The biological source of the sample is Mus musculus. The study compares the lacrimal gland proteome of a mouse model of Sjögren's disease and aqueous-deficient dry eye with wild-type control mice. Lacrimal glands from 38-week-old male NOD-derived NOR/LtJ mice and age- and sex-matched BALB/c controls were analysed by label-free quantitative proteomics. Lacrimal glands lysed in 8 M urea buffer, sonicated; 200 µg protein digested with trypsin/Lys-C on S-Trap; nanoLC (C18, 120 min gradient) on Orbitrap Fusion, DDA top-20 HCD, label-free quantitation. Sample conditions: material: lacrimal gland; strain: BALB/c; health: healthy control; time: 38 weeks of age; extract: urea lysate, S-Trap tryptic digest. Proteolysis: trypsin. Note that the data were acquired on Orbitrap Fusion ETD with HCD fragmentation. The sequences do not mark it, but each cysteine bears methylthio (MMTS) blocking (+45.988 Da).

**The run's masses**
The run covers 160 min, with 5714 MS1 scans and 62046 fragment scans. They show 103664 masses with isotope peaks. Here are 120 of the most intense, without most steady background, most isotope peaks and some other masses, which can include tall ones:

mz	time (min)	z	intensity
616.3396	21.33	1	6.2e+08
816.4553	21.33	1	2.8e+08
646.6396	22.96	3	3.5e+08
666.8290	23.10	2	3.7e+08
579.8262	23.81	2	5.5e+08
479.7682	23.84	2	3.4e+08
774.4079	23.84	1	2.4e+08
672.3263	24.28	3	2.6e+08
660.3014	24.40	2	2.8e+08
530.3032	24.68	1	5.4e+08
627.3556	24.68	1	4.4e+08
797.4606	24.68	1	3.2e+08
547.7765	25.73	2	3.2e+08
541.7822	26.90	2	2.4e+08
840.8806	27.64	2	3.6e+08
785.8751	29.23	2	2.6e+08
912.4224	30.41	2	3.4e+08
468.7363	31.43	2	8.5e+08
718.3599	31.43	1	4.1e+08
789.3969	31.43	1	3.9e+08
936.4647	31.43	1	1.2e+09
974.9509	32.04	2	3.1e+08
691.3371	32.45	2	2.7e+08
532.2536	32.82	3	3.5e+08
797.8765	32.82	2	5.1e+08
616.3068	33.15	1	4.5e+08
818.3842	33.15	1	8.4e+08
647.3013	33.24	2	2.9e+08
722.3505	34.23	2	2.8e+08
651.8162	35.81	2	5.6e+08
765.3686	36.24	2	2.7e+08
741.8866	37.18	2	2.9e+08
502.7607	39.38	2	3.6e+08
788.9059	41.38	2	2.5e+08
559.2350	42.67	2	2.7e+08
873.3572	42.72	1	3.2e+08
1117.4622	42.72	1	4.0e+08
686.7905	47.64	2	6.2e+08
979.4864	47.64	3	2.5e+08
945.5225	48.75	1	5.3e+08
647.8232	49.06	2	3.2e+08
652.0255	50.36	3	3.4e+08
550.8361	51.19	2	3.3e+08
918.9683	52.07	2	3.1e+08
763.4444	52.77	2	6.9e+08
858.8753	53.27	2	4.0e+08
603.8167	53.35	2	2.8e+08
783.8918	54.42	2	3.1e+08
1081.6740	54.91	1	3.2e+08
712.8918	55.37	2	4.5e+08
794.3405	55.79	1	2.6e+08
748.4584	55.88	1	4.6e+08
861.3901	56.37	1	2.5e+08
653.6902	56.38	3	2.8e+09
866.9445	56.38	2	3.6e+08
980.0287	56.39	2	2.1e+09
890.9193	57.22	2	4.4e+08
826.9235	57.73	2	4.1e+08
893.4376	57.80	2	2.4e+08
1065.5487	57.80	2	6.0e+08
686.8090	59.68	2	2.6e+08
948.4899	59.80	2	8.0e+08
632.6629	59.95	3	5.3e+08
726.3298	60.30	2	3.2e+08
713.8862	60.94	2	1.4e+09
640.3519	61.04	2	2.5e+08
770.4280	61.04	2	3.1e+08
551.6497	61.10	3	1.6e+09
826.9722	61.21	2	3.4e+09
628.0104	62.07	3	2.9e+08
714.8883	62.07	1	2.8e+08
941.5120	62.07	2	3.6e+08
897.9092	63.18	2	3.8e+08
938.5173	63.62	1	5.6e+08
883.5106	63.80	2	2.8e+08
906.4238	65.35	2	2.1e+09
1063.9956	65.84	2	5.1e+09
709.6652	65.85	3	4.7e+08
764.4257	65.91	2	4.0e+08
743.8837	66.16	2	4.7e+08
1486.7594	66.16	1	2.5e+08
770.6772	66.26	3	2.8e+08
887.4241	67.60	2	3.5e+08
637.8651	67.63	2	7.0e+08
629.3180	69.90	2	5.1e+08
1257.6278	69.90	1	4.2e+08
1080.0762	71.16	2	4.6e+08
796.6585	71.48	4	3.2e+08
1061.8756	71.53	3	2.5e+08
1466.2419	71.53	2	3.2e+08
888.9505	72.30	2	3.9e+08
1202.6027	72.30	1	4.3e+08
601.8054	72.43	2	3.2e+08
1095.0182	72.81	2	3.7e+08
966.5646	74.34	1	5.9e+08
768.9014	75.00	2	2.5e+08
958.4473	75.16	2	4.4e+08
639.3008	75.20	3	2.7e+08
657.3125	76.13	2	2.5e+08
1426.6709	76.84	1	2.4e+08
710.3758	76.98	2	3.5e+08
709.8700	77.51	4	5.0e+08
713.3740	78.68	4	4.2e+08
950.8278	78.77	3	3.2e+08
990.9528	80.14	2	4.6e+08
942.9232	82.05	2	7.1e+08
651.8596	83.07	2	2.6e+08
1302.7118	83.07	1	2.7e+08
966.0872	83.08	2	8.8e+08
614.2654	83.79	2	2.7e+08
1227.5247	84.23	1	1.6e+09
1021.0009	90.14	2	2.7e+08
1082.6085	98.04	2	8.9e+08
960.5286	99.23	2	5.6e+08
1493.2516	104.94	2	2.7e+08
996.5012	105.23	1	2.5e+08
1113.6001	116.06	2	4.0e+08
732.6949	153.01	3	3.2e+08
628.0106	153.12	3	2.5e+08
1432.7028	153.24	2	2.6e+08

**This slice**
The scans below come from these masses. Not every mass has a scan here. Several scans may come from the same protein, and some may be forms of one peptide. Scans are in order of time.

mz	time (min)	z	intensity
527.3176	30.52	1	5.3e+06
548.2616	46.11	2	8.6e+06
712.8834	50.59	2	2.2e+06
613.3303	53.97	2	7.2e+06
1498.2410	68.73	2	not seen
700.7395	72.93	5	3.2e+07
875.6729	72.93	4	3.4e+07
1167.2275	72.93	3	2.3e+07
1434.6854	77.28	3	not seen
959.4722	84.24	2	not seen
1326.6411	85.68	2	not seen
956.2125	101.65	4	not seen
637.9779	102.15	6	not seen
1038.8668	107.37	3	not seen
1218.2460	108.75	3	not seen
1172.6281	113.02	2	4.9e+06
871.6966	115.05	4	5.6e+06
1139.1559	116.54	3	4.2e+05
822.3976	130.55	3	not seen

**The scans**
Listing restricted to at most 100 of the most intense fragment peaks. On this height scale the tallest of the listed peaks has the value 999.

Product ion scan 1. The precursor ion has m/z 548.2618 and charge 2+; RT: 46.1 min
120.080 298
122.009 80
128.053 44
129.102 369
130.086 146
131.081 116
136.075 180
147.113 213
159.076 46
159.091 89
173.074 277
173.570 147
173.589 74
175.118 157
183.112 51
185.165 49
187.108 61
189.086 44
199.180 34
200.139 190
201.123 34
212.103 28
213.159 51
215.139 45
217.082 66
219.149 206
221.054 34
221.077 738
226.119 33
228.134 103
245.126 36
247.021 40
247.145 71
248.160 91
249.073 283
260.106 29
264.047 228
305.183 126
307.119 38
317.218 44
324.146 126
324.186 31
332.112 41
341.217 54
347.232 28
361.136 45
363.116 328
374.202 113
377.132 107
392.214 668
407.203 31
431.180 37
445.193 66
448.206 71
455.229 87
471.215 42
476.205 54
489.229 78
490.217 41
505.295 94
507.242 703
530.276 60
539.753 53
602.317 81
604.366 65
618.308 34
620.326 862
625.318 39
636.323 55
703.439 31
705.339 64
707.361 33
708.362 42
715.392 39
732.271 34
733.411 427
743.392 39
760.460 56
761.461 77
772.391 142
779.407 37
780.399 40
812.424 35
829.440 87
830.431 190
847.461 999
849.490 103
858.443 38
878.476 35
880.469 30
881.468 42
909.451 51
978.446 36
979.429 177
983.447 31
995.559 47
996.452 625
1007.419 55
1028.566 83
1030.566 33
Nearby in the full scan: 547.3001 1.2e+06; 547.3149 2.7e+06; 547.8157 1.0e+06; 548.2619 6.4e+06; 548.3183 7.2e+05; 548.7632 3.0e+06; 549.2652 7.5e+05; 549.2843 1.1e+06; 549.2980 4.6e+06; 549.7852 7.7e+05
What it could be:
1) VCNLIDSGTK [99%]
From: Methylmalonate-semialdehyde/malonate-semialdehyde dehydrogenase [acylating], mitochondrial (Aldh6a1, Q9EQ20)
Interpreted peaks: y_1-H2O at 129.102, y_1-NH3 at 130.086, internal-GT-CO at 131.081, y_1 at 147.113, internal-GT at 159.076, internal-NL-CO at 200.139, a_2 at 221.077, internal-NL at 228.134, y_2 at 248.160, b_2 at 249.073, internal-CN at 264.047, y_3 at 305.183, internal-NLI at 341.217, internal-DSGT at 361.136, b_3 at 363.116, y_4-H2O at 374.202, internal-CNL at 377.132, y_4 at 392.214, a_4 at 448.206, b_4 at 476.205, y_5-H2O at 489.229, y_5-NH3 at 490.217, y_5 at 507.242, precursor-NH3(2+) at 539.753, y_6-H2O at 602.317, y_6 at 620.326, y_7 at 733.411, y_8-H2O at 829.440, y_8-NH3 at 830.431, y_8 at 847.461, y_9-H2O at 978.446, y_9-NH3 at 979.429, y_9 at 996.452

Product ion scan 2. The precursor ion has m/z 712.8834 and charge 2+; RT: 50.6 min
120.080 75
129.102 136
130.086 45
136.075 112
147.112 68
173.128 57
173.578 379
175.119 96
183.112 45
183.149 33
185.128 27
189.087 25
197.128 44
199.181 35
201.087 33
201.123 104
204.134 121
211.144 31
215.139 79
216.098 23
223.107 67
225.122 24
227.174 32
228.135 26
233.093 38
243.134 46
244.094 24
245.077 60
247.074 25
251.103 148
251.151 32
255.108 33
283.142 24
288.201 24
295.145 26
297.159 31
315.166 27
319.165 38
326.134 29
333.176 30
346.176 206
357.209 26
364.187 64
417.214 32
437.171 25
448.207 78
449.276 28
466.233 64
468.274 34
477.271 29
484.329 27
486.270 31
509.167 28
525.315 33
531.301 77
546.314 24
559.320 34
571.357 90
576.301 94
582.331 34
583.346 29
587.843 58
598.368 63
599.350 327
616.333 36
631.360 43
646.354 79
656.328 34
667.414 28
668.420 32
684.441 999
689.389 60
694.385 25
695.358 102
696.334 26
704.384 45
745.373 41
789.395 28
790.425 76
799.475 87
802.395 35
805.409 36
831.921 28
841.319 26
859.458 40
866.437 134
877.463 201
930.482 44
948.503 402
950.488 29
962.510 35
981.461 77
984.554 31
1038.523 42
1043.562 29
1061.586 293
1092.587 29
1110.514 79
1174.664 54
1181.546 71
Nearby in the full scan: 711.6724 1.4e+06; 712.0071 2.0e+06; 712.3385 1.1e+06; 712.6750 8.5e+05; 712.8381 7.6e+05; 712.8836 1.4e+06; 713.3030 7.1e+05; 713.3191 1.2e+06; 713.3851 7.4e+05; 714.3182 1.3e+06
What it could be:
1) YSILASTLKDEGK [99%]
From: WD repeat-containing protein 1 (Wdr1, O88342)
Interpreted peaks: y_1-H2O at 129.102, y_1-NH3 at 130.086, immonium Y at 136.075, y_1 at 147.112, y_2 at 204.134, a_2 at 223.107, b_2-H2O at 233.093, b_2 at 251.103, y_3-H2O at 315.166, y_3 at 333.176, b_3-H2O at 346.176, b_3 at 364.187, y_4 at 448.207, a_4 at 449.276, y_9-NH3(2+) at 466.233, b_4 at 477.271, y_10(2+) at 531.301, y_5 at 576.301, y_11(2+) at 587.843, y_12(2+) at 631.360, y_6 at 689.389, precursor-NH3(2+) at 704.384, y_7 at 790.425, y_8-H2O at 859.458, y_8 at 877.463, y_9-H2O at 930.482, y_9 at 948.503, y_10-H2O at 1043.562, y_10 at 1061.586, b_10 at 1092.587, y_11 at 1174.664

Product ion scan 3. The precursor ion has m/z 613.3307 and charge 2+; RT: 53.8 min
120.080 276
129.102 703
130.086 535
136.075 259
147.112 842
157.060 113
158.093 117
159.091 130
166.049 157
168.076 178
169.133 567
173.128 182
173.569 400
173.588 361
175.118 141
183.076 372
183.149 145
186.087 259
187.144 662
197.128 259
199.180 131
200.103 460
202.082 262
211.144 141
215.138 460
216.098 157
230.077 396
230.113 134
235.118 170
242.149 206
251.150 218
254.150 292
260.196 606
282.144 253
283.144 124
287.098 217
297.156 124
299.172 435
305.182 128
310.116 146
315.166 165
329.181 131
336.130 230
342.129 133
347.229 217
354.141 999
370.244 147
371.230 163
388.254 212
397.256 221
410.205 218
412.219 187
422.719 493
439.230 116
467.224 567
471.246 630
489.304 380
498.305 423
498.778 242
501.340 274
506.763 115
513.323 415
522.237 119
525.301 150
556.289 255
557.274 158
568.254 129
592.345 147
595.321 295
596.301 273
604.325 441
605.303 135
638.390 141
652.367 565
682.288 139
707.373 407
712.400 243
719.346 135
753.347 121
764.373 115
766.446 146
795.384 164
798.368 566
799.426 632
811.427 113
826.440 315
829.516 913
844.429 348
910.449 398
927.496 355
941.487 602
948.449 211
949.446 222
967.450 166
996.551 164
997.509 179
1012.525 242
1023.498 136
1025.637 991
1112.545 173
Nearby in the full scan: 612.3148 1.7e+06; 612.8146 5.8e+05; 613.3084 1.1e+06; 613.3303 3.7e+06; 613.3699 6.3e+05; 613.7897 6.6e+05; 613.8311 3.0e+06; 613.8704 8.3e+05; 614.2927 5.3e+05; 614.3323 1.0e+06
What it could be:
1) QGIQFYTQLK [99%]
From: Methylmalonate-semialdehyde/malonate-semialdehyde dehydrogenase [acylating], mitochondrial (Aldh6a1, Q9EQ20)
Interpreted peaks: immonium F at 120.080, y_1-H2O at 129.102, y_1-NH3 at 130.086, immonium Y at 136.075, y_1 at 147.112, a_2 at 158.093, b_2-H2O at 168.076, b_2 at 186.087, y_2 at 260.196, b_3-NH3 at 282.144, b_3 at 299.172, y_3-H2O at 370.244, y_3-NH3 at 371.230, y_3 at 388.254, b_4-NH3 at 410.205, y_4 at 489.304, b_5-H2O at 556.289, b_5-NH3 at 557.274, precursor-H2O(2+) at 604.325, y_5 at 652.367, b_6-H2O at 719.346, y_6 at 799.426, y_7 at 927.496, b_8-H2O at 948.449, b_8-NH3 at 949.446
Probably mixed in: AQPVSQILQLK/2 at m/z 612.87, with b_2 at 200.103, b_3 at 297.156, y_4 at 501.340, y_7 at 829.516, y_9 at 1025.637

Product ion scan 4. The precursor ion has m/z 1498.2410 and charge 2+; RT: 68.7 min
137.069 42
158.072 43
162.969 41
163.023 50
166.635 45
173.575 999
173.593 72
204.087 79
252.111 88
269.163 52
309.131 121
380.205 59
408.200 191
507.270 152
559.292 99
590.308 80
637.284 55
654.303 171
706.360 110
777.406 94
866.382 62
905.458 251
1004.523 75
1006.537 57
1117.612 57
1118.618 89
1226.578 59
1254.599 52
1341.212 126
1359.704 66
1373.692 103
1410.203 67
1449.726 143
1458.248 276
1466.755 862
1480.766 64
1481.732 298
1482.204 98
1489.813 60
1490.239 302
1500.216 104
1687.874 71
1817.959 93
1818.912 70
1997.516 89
What it could be:
1) NHGVVM[Oxidation]PDANKENTLNQLVGAAFGAAGQR [99%]
From: Methylmalonate-semialdehyde/malonate-semialdehyde dehydrogenase [acylating], mitochondrial (Aldh6a1, Q9EQ20)
Interpreted peaks: b_2 at 252.111, b_3 at 309.131, a_4 at 380.205, b_4 at 408.200, b_5 at 507.270, y_6 at 559.292, b_6-CH4SO at 590.308, b_6-NH3 at 637.284, b_6 at 654.303, y_7 at 706.360, y_8 at 777.406, b_8 at 866.382, y_10 at 905.458, y_11 at 1004.523, y_12 at 1117.612, y_14 at 1359.704, y_17 at 1687.874

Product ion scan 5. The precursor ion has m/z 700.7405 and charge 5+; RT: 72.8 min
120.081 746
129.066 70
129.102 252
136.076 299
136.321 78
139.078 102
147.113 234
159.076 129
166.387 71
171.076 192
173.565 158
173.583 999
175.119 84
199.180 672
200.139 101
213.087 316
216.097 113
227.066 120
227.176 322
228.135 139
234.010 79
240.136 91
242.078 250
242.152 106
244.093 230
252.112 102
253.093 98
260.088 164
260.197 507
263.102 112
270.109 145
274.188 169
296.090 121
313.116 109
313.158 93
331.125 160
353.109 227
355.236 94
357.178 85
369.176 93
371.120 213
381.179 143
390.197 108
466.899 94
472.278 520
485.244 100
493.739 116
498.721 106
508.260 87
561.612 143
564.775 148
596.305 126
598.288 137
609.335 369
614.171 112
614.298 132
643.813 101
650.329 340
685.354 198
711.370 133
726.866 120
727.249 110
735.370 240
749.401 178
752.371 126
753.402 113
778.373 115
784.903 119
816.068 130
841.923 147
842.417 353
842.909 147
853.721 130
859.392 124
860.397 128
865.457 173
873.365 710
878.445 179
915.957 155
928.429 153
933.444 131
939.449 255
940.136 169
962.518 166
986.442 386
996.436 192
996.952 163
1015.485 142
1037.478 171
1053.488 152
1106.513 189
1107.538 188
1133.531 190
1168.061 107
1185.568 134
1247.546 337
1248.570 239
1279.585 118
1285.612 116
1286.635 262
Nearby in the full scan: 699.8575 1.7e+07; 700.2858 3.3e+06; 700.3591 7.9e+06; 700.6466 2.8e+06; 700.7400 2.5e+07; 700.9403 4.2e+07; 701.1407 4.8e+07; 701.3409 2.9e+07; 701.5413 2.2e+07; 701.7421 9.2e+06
What it could be:
1) LLQDSGAPDGTLNIIHGQHDAVNFICDHPDIK [90%]
From: Methylmalonate-semialdehyde/malonate-semialdehyde dehydrogenase [acylating], mitochondrial (Aldh6a1, Q9EQ20)
Interpreted peaks: immonium F at 120.081, y_1-H2O at 129.102, y_1 at 147.113, a_2 at 199.180, internal-SGA at 216.097, b_2 at 227.176, internal-DSG-H2O at 242.078, internal-DSG at 260.088, y_2 at 260.197, internal-PDG at 270.109, internal-QDS-H2O at 313.116, internal-QDS at 331.125, b_3 at 355.236, internal-LQD at 357.178, y_4 at 472.278, b_6-H2O at 596.305, internal-PDGTLN at 598.288, y_5 at 609.335, b_7 at 685.354, y_7 at 873.365, b_18(2+) at 915.957, y_8 at 986.442, y_17(2+) at 996.436, b_11-H2O at 1037.478, y_9 at 1133.531, y_10 at 1247.546

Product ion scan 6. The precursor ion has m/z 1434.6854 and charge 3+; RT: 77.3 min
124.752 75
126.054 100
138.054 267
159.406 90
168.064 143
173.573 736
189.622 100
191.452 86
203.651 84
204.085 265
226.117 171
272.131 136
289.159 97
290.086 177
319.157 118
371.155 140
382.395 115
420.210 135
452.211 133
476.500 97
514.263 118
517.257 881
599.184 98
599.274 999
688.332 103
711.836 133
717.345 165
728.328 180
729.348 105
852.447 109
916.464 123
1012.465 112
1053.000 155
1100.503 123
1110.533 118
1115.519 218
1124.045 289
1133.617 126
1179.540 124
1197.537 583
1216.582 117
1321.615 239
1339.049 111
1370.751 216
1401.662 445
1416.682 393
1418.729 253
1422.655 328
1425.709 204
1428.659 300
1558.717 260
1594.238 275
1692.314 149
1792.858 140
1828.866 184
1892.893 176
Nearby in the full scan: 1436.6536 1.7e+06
What it could be:
1) RDLESLRDYVQSQLQGSEAAPETVEPSEAPVMAAEPTGDK with an M+1 precursor [90%]
From: Thioredoxin domain-containing protein 5 (Txndc5, Q91W90)
Interpreted peaks: b_2 at 272.131, y_3 at 319.157, internal-PTGD at 371.155, y_4 at 420.210, b_4 at 514.263, y_5 at 517.257, y_7 at 717.345, b_14(2+) at 852.447, b_15(2+) at 916.464, b_18(2+) at 1053.000, y_11 at 1115.519, b_20(2+) at 1124.045, b_25(2+) at 1401.662, precursor-NH3(3+) at 1428.659, b_33(2+) at 1792.858, y_18 at 1828.866, b_35(2+) at 1892.893

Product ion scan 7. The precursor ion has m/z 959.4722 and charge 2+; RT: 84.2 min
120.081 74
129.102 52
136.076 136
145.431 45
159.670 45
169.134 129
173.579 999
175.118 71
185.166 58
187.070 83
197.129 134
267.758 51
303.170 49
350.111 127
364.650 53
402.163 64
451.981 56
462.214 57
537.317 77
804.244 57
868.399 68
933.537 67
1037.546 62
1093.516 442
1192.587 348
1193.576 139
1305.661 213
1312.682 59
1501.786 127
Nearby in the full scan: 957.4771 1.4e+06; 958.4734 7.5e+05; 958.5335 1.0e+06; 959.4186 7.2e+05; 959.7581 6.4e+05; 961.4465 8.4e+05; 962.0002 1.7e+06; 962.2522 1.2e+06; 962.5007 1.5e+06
What it could be:
1) GEETPVIVGSALCALEQR [90%]
From: Elongation factor Tu, mitochondrial (Tufm, Q8BFR5)
Interpreted peaks: y_1 at 175.118, b_2 at 187.070, y_10 at 1093.516, y_11 at 1192.587, y_12 at 1305.661, y_14 at 1501.786

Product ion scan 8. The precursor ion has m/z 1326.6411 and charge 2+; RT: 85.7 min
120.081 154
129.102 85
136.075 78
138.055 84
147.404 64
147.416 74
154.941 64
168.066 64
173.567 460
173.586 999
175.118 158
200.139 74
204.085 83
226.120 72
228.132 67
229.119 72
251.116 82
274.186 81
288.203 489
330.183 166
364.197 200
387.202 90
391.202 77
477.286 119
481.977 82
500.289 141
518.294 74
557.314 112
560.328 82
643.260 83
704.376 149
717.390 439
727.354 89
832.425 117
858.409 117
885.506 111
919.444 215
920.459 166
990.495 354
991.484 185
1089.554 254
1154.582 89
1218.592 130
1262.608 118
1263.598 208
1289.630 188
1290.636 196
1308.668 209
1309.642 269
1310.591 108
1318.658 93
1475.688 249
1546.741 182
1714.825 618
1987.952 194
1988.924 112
What it could be:
1) FSLFGLGSEPAAGEAEVASDGGTVDLR [99%]
From: Golgi-resident adenosine 3',5'-bisphosphate 3'-phosphatase (Bpnt2, Q80V26)
Interpreted peaks: immonium F at 120.081, y_1 at 175.118, internal-GLG at 228.132, internal-EV at 229.119, y_2 at 288.203, b_3-H2O at 330.183, b_7-H2O at 704.376, y_7 at 717.390, y_8 at 832.425, y_9 at 919.444, b_9-H2O at 920.459, y_10 at 990.495, y_11 at 1089.554, y_12 at 1218.592, y_13 at 1289.630, y_13 isotope at 1290.636, y_15 at 1475.688, y_16 at 1546.741, y_18 at 1714.825, y_21 at 1987.952

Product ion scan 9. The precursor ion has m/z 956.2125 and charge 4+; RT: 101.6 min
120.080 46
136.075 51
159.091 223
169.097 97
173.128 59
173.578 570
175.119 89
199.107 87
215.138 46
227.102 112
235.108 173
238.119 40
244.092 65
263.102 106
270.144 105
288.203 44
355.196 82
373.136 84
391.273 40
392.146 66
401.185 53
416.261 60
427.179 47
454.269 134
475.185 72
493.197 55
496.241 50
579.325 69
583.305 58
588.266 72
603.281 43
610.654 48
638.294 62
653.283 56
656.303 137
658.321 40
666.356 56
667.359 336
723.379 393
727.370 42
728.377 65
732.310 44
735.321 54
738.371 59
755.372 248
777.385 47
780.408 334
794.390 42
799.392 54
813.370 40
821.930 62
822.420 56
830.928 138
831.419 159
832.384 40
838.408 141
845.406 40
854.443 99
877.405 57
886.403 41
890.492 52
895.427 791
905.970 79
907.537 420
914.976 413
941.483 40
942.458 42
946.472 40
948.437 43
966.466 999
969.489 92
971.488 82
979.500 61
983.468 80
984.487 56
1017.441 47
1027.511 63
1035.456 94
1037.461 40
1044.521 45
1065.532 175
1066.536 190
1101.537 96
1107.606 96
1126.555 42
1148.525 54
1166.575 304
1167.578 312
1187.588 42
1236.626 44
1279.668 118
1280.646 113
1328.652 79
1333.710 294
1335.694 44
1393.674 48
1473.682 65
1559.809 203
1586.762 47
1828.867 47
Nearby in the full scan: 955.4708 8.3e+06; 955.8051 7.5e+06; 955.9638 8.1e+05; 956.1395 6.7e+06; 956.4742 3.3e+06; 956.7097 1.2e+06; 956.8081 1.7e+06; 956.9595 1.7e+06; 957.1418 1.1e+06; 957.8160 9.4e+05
What it could be:
1) DFETLENWMLQTLNEEPATPEPEAEPPRAPELK [90%]
From: Thioredoxin domain-containing protein 5 (Txndc5, Q91W90)
Interpreted peaks: immonium F at 120.080, immonium W at 159.091, a_2 at 235.108, b_2 at 263.102, internal-PAT at 270.144, internal-NEE at 373.136, b_3 at 392.146, internal-EEPA at 427.179, y_8(2+) at 454.269, b_4-H2O at 475.185, b_4 at 493.197, internal-PATPE at 496.241, b_5-H2O at 588.266, internal-PEPEAE at 653.283, y_12(2+) at 667.359, b_6 at 735.321, y_14(2+) at 780.408, y_15-H2O(2+) at 821.930, y_15-NH3(2+) at 822.420, y_15(2+) at 830.928, y_17-H2O(2+) at 905.970, y_8 at 907.537, y_17(2+) at 914.976, y_18(2+) at 979.500, b_8-H2O at 1017.441, y_10 at 1107.606, y_12 at 1333.710, y_14 at 1559.809

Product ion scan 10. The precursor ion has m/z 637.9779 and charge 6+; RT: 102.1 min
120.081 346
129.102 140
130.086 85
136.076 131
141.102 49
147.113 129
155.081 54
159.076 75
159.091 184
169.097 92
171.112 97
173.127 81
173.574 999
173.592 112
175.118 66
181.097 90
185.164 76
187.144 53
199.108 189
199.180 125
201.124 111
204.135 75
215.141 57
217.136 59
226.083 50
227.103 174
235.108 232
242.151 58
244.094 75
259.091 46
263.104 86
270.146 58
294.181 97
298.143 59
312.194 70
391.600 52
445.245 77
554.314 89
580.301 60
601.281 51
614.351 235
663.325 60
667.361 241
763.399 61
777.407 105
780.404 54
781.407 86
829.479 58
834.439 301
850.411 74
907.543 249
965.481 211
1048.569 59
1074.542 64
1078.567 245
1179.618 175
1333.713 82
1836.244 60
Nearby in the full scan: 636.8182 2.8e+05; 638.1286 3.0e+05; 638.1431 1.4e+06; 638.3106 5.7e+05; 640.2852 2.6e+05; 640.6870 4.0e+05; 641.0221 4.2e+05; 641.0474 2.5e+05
What it could be:
1) DFETLENWMLQTLNEEPATPEPEAEPPRAPELK with an M+1 precursor [55%]
From: Thioredoxin domain-containing protein 5 (Txndc5, Q91W90), if the peptide is right
Interpreted peaks: immonium F at 120.081, y_1-H2O at 129.102, y_1-NH3 at 130.086, y_1 at 147.113, immonium W at 159.091, a_2 at 235.108, b_2 at 263.104, internal-PAT at 270.146, internal-EPA at 298.143, y_12(3+) at 445.245, y_10(2+) at 554.314, y_12(2+) at 667.361, y_14(2+) at 780.404, y_8 at 907.543, y_12 at 1333.713

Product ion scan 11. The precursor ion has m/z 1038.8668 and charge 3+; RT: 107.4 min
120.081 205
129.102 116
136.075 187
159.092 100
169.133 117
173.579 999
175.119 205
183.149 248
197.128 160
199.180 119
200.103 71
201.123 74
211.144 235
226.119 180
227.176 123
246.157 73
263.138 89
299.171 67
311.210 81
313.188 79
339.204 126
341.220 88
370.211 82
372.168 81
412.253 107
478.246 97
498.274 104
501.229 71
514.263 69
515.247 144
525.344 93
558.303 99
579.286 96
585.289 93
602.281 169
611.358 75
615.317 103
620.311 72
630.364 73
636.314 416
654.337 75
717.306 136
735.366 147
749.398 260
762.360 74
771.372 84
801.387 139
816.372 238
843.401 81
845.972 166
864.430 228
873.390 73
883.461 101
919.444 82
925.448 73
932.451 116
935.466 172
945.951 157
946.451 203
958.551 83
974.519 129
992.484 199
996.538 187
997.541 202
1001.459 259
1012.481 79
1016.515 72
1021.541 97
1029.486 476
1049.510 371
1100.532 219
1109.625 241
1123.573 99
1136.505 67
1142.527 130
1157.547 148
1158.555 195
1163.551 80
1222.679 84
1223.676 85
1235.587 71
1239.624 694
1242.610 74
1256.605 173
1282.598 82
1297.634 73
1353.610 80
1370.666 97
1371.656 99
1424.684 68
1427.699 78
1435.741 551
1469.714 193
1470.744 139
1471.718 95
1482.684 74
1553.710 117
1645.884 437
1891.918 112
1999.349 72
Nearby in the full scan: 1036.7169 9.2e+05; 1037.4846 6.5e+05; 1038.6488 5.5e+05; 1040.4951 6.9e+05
What it could be:
1) YAHMVDVGQVGVNVPIPVPLPMFSFTGSR [99%]
From: Methylmalonate-semialdehyde/malonate-semialdehyde dehydrogenase [acylating], mitochondrial (Aldh6a1, Q9EQ20)
Interpreted peaks: immonium F at 120.081, immonium Y at 136.075, y_1 at 175.119, internal-VNV at 313.188, internal-VGVN at 370.211, b_3 at 372.168, b_9(2+) at 501.229, y_9(2+) at 515.247, b_5 at 602.281, y_11(2+) at 620.311, y_6-H2O at 636.314, b_6 at 717.306, b_14(2+) at 735.366, y_7 at 801.387, b_7 at 816.372, b_8 at 873.390, b_9 at 1001.459, y_9 at 1029.486, b_10 at 1100.532, b_11 at 1157.547, b_11 isotope at 1158.555, y_11 at 1239.624, b_12 at 1256.605, b_13-NH3 at 1353.610, b_13 at 1370.666, y_13 at 1435.741, b_14 at 1469.714, b_28(2+) at 1470.744, y_15 at 1645.884

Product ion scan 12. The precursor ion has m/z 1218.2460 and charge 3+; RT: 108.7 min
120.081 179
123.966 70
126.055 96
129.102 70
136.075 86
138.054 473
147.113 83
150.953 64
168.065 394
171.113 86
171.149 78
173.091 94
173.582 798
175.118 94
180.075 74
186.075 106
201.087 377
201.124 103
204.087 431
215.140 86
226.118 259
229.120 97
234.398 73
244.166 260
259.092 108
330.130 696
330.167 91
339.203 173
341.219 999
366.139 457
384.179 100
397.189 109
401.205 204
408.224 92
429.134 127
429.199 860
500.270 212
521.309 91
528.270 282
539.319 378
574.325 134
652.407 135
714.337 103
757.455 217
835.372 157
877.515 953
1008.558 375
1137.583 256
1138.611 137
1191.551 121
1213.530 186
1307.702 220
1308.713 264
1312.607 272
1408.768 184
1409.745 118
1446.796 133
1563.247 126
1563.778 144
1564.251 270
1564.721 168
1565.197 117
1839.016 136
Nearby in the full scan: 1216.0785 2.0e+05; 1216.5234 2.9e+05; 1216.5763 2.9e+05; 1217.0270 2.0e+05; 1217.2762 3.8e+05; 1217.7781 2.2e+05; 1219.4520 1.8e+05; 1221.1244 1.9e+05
What it could be:
1) AEEVVPPAMYQFSQYVCQQTGLEMPQLPTPPK [90%]
From: MICOS complex subunit MIC13 (Micos13, Q8R404)
Interpreted peaks: immonium F at 120.081, y_1-H2O at 129.102, immonium Y at 136.075, y_1 at 147.113, y_3(2+) at 171.113, a_2 at 173.091, b_2 at 201.087, internal-EV-CO at 201.124, internal-PQ at 226.118, internal-EV at 229.120, y_2 at 244.166, internal-EE at 259.092, b_3 at 330.130, internal-PQL at 339.203, y_3 at 341.219, internal-PPAM at 397.189, a_4 at 401.205, b_4 at 429.199, a_5 at 500.270, y_5-H2O at 521.309, b_5 at 528.270, y_5 at 539.319, y_6 at 652.407, y_8 at 877.515, y_9 at 1008.558, y_12 at 1307.702, y_12 isotope at 1308.713, y_27(2+) at 1563.247

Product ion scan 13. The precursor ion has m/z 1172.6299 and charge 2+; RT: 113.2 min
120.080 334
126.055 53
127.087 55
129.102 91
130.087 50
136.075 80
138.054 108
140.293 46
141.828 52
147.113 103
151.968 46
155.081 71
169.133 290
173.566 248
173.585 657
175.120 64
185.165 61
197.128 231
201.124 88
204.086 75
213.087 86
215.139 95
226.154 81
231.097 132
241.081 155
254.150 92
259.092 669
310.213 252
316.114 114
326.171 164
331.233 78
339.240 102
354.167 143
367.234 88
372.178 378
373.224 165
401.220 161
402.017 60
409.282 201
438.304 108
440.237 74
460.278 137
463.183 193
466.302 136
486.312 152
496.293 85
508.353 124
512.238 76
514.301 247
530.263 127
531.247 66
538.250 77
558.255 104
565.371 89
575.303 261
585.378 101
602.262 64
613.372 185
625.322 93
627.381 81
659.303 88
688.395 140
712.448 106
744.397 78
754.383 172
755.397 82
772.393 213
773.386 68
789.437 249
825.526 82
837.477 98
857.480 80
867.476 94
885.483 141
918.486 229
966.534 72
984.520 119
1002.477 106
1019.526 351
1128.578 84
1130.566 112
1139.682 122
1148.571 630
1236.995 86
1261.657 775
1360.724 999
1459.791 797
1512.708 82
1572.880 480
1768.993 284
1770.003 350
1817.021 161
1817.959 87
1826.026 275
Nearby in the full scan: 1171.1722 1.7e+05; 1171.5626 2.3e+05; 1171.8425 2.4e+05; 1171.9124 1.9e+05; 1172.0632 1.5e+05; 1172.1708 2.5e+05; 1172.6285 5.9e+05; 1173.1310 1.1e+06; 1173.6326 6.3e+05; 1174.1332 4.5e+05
What it could be:
1) EEIFGPVLVVLETETLDEAIK [99%]
From: Methylmalonate-semialdehyde/malonate-semialdehyde dehydrogenase [acylating], mitochondrial (Aldh6a1, Q9EQ20)
Interpreted peaks: immonium F at 120.080, internal-GP-CO at 127.087, y_1-H2O at 129.102, y_1-NH3 at 130.087, y_1 at 147.113, internal-GP at 155.081, internal-PV-CO at 169.133, internal-PV at 197.128, internal-TL at 215.139, a_2 at 231.097, b_2-H2O at 241.081, internal-GPV at 254.150, b_2 at 259.092, internal-PVL at 310.213, internal-DEA at 316.114, y_3 at 331.233, b_3-H2O at 354.167, internal-GPVL at 367.234, b_3 at 372.178, internal-FGPV at 401.220, internal-PVLV at 409.282, y_4 at 460.278, internal-PVLVV at 508.353, b_5-H2O at 558.255, y_5 at 575.303, y_6 at 688.395, a_7 at 744.397, b_7-H2O at 754.383, b_7 at 772.393, y_7 at 789.437, a_8 at 857.480, b_8 at 885.483, y_8 at 918.486, b_9-H2O at 966.534, y_9 at 1019.526, y_10-H2O at 1130.566, y_10 at 1148.571, y_11 at 1261.657, y_12 at 1360.724, y_13 at 1459.791, y_14 at 1572.880, y_16 at 1768.993, y_16 isotope at 1770.003, y_17 at 1826.026

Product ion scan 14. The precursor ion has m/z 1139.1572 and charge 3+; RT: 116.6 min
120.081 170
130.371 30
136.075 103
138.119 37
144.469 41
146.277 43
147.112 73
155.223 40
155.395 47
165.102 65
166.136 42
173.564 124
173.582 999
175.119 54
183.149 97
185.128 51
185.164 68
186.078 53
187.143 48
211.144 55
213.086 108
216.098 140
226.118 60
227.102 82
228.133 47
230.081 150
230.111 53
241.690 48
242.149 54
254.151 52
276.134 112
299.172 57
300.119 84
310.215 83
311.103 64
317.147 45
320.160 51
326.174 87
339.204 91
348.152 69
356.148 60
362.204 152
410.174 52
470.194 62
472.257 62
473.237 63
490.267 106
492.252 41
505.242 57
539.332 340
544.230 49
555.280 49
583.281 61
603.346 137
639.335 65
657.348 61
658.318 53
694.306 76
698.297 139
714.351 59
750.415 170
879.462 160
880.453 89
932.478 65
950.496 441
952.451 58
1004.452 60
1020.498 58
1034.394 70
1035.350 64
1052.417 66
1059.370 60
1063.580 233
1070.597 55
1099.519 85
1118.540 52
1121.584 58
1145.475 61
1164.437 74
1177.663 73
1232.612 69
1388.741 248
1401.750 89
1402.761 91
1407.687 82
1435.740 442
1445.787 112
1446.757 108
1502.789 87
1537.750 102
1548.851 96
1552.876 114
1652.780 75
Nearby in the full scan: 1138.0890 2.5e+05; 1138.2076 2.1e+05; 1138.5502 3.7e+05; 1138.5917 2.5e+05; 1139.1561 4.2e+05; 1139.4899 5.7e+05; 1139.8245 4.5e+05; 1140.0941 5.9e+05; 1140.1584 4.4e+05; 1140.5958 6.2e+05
What it could be:
1) GFSDEDNTWEPEENLDCPDLIAEFLQSQK [90%]
From: Chromobox protein homolog 1 (Cbx1, P83917)
Interpreted peaks: immonium F at 120.081, y_1 at 147.112, internal-PDL at 326.174, internal-EPE at 356.148, y_3 at 362.204, y_4-H2O at 472.257, y_4-NH3 at 473.237, y_4 at 490.267, y_5 at 603.346, internal-PDLIAE at 639.335, internal-PEENLD at 698.297, y_6 at 750.415, y_7 at 879.462, y_8-H2O at 932.478, y_8 at 950.496, b_9-H2O at 1034.394, y_9 at 1063.580, y_12 at 1388.741, y_13 at 1537.750, y_14 at 1652.780

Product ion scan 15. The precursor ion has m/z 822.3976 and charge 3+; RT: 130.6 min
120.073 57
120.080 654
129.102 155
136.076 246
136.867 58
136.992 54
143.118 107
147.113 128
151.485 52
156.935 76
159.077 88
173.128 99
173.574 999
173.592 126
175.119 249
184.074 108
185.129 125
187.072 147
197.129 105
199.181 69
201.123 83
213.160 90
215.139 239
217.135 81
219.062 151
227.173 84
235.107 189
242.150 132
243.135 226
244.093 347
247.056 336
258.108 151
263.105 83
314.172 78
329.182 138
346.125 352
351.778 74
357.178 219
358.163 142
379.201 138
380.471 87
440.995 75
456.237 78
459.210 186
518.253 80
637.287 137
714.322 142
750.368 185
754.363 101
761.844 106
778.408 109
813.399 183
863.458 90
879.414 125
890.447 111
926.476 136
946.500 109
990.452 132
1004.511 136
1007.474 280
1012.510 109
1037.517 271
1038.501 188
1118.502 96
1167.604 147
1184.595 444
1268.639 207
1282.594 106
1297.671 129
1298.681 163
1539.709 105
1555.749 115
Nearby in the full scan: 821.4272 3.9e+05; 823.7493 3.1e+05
What it could be:
1) DAGLLDEVIQEFQQELEETMK [99%]
From: Glucocorticoid modulatory element-binding protein 2 (Gmeb2, P58929)
Interpreted peaks: immonium F at 120.080, y_1-H2O at 129.102, y_1 at 147.113, a_2 at 159.077, b_2 at 187.072, internal-AGL at 242.150, b_3 at 244.093, a_4 at 329.182, b_4 at 357.178, internal-LDE at 358.163, y_3 at 379.201, y_5 at 637.287, b_7 at 714.322, y_6 at 750.368, y_12-NH3(2+) at 761.844, b_8 at 813.399, y_7 at 879.414, b_9 at 926.476, y_8-NH3 at 990.452, y_8 at 1007.474, b_10-NH3 at 1037.517, y_9-NH3 at 1118.502, y_10 at 1282.594, y_12 at 1539.709

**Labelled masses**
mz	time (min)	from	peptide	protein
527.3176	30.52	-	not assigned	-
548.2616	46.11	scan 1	VCNLIDSGTK	Aldh6a1
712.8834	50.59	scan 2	YSILASTLKDEGK	Wdr1
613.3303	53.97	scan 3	QGIQFYTQLK	Aldh6a1
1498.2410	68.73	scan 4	NHGVVM[Oxidation]PDANKENTLNQLVGAAFGAAGQR	Aldh6a1
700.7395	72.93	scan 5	LLQDSGAPDGTLNIIHGQHDAVNFICDHPDIK	Aldh6a1
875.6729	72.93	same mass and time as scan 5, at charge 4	LLQDSGAPDGTLNIIHGQHDAVNFICDHPDIK	Aldh6a1
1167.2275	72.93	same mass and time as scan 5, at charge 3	LLQDSGAPDGTLNIIHGQHDAVNFICDHPDIK	Aldh6a1
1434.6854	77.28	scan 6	RDLESLRDYVQSQLQGSEAAPETVEPSEAPVMAAEPTGDK with an M+1 precursor	Txndc5
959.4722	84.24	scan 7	GEETPVIVGSALCALEQR	Tufm
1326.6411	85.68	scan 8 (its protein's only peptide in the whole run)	FSLFGLGSEPAAGEAEVASDGGTVDLR	Bpnt2 (rests on one peptide)
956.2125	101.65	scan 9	DFETLENWMLQTLNEEPATPEPEAEPPRAPELK	Txndc5
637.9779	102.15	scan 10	DFETLENWMLQTLNEEPATPEPEAEPPRAPELK with an M+1 precursor (uncertain)	Txndc5, if the peptide is right
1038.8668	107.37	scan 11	YAHMVDVGQVGVNVPIPVPLPMFSFTGSR	Aldh6a1
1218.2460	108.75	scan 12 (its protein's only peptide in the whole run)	AEEVVPPAMYQFSQYVCQQTGLEMPQLPTPPK	Micos13 (rests on one peptide)
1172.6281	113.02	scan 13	EEIFGPVLVVLETETLDEAIK	Aldh6a1
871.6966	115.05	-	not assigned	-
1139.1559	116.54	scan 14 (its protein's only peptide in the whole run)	GFSDEDNTWEPEENLDCPDLIAEFLQSQK	Cbx1 (rests on one peptide)
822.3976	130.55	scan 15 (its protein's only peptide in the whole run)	DAGLLDEVIQEFQQELEETMK	Gmeb2 (rests on one peptide)

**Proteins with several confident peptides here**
- Scans 1, 3, 4, 5, 11 and 13: 6 peptides of Methylmalonate-semialdehyde/malonate-semialdehyde dehydrogenase [acylating], mitochondrial (Aldh6a1, Q9EQ20). These scans cover residues 224-255, 288-316, 367-376, 416-436, 460-488 and 501-510 of its 535 residues.
- Scans 6 and 9: 2 peptides of Thioredoxin domain-containing protein 5 (Txndc5, Q91W90). These scans cover residues 142-174 and 267-306 of its 417 residues. Scan 10 may belong here too.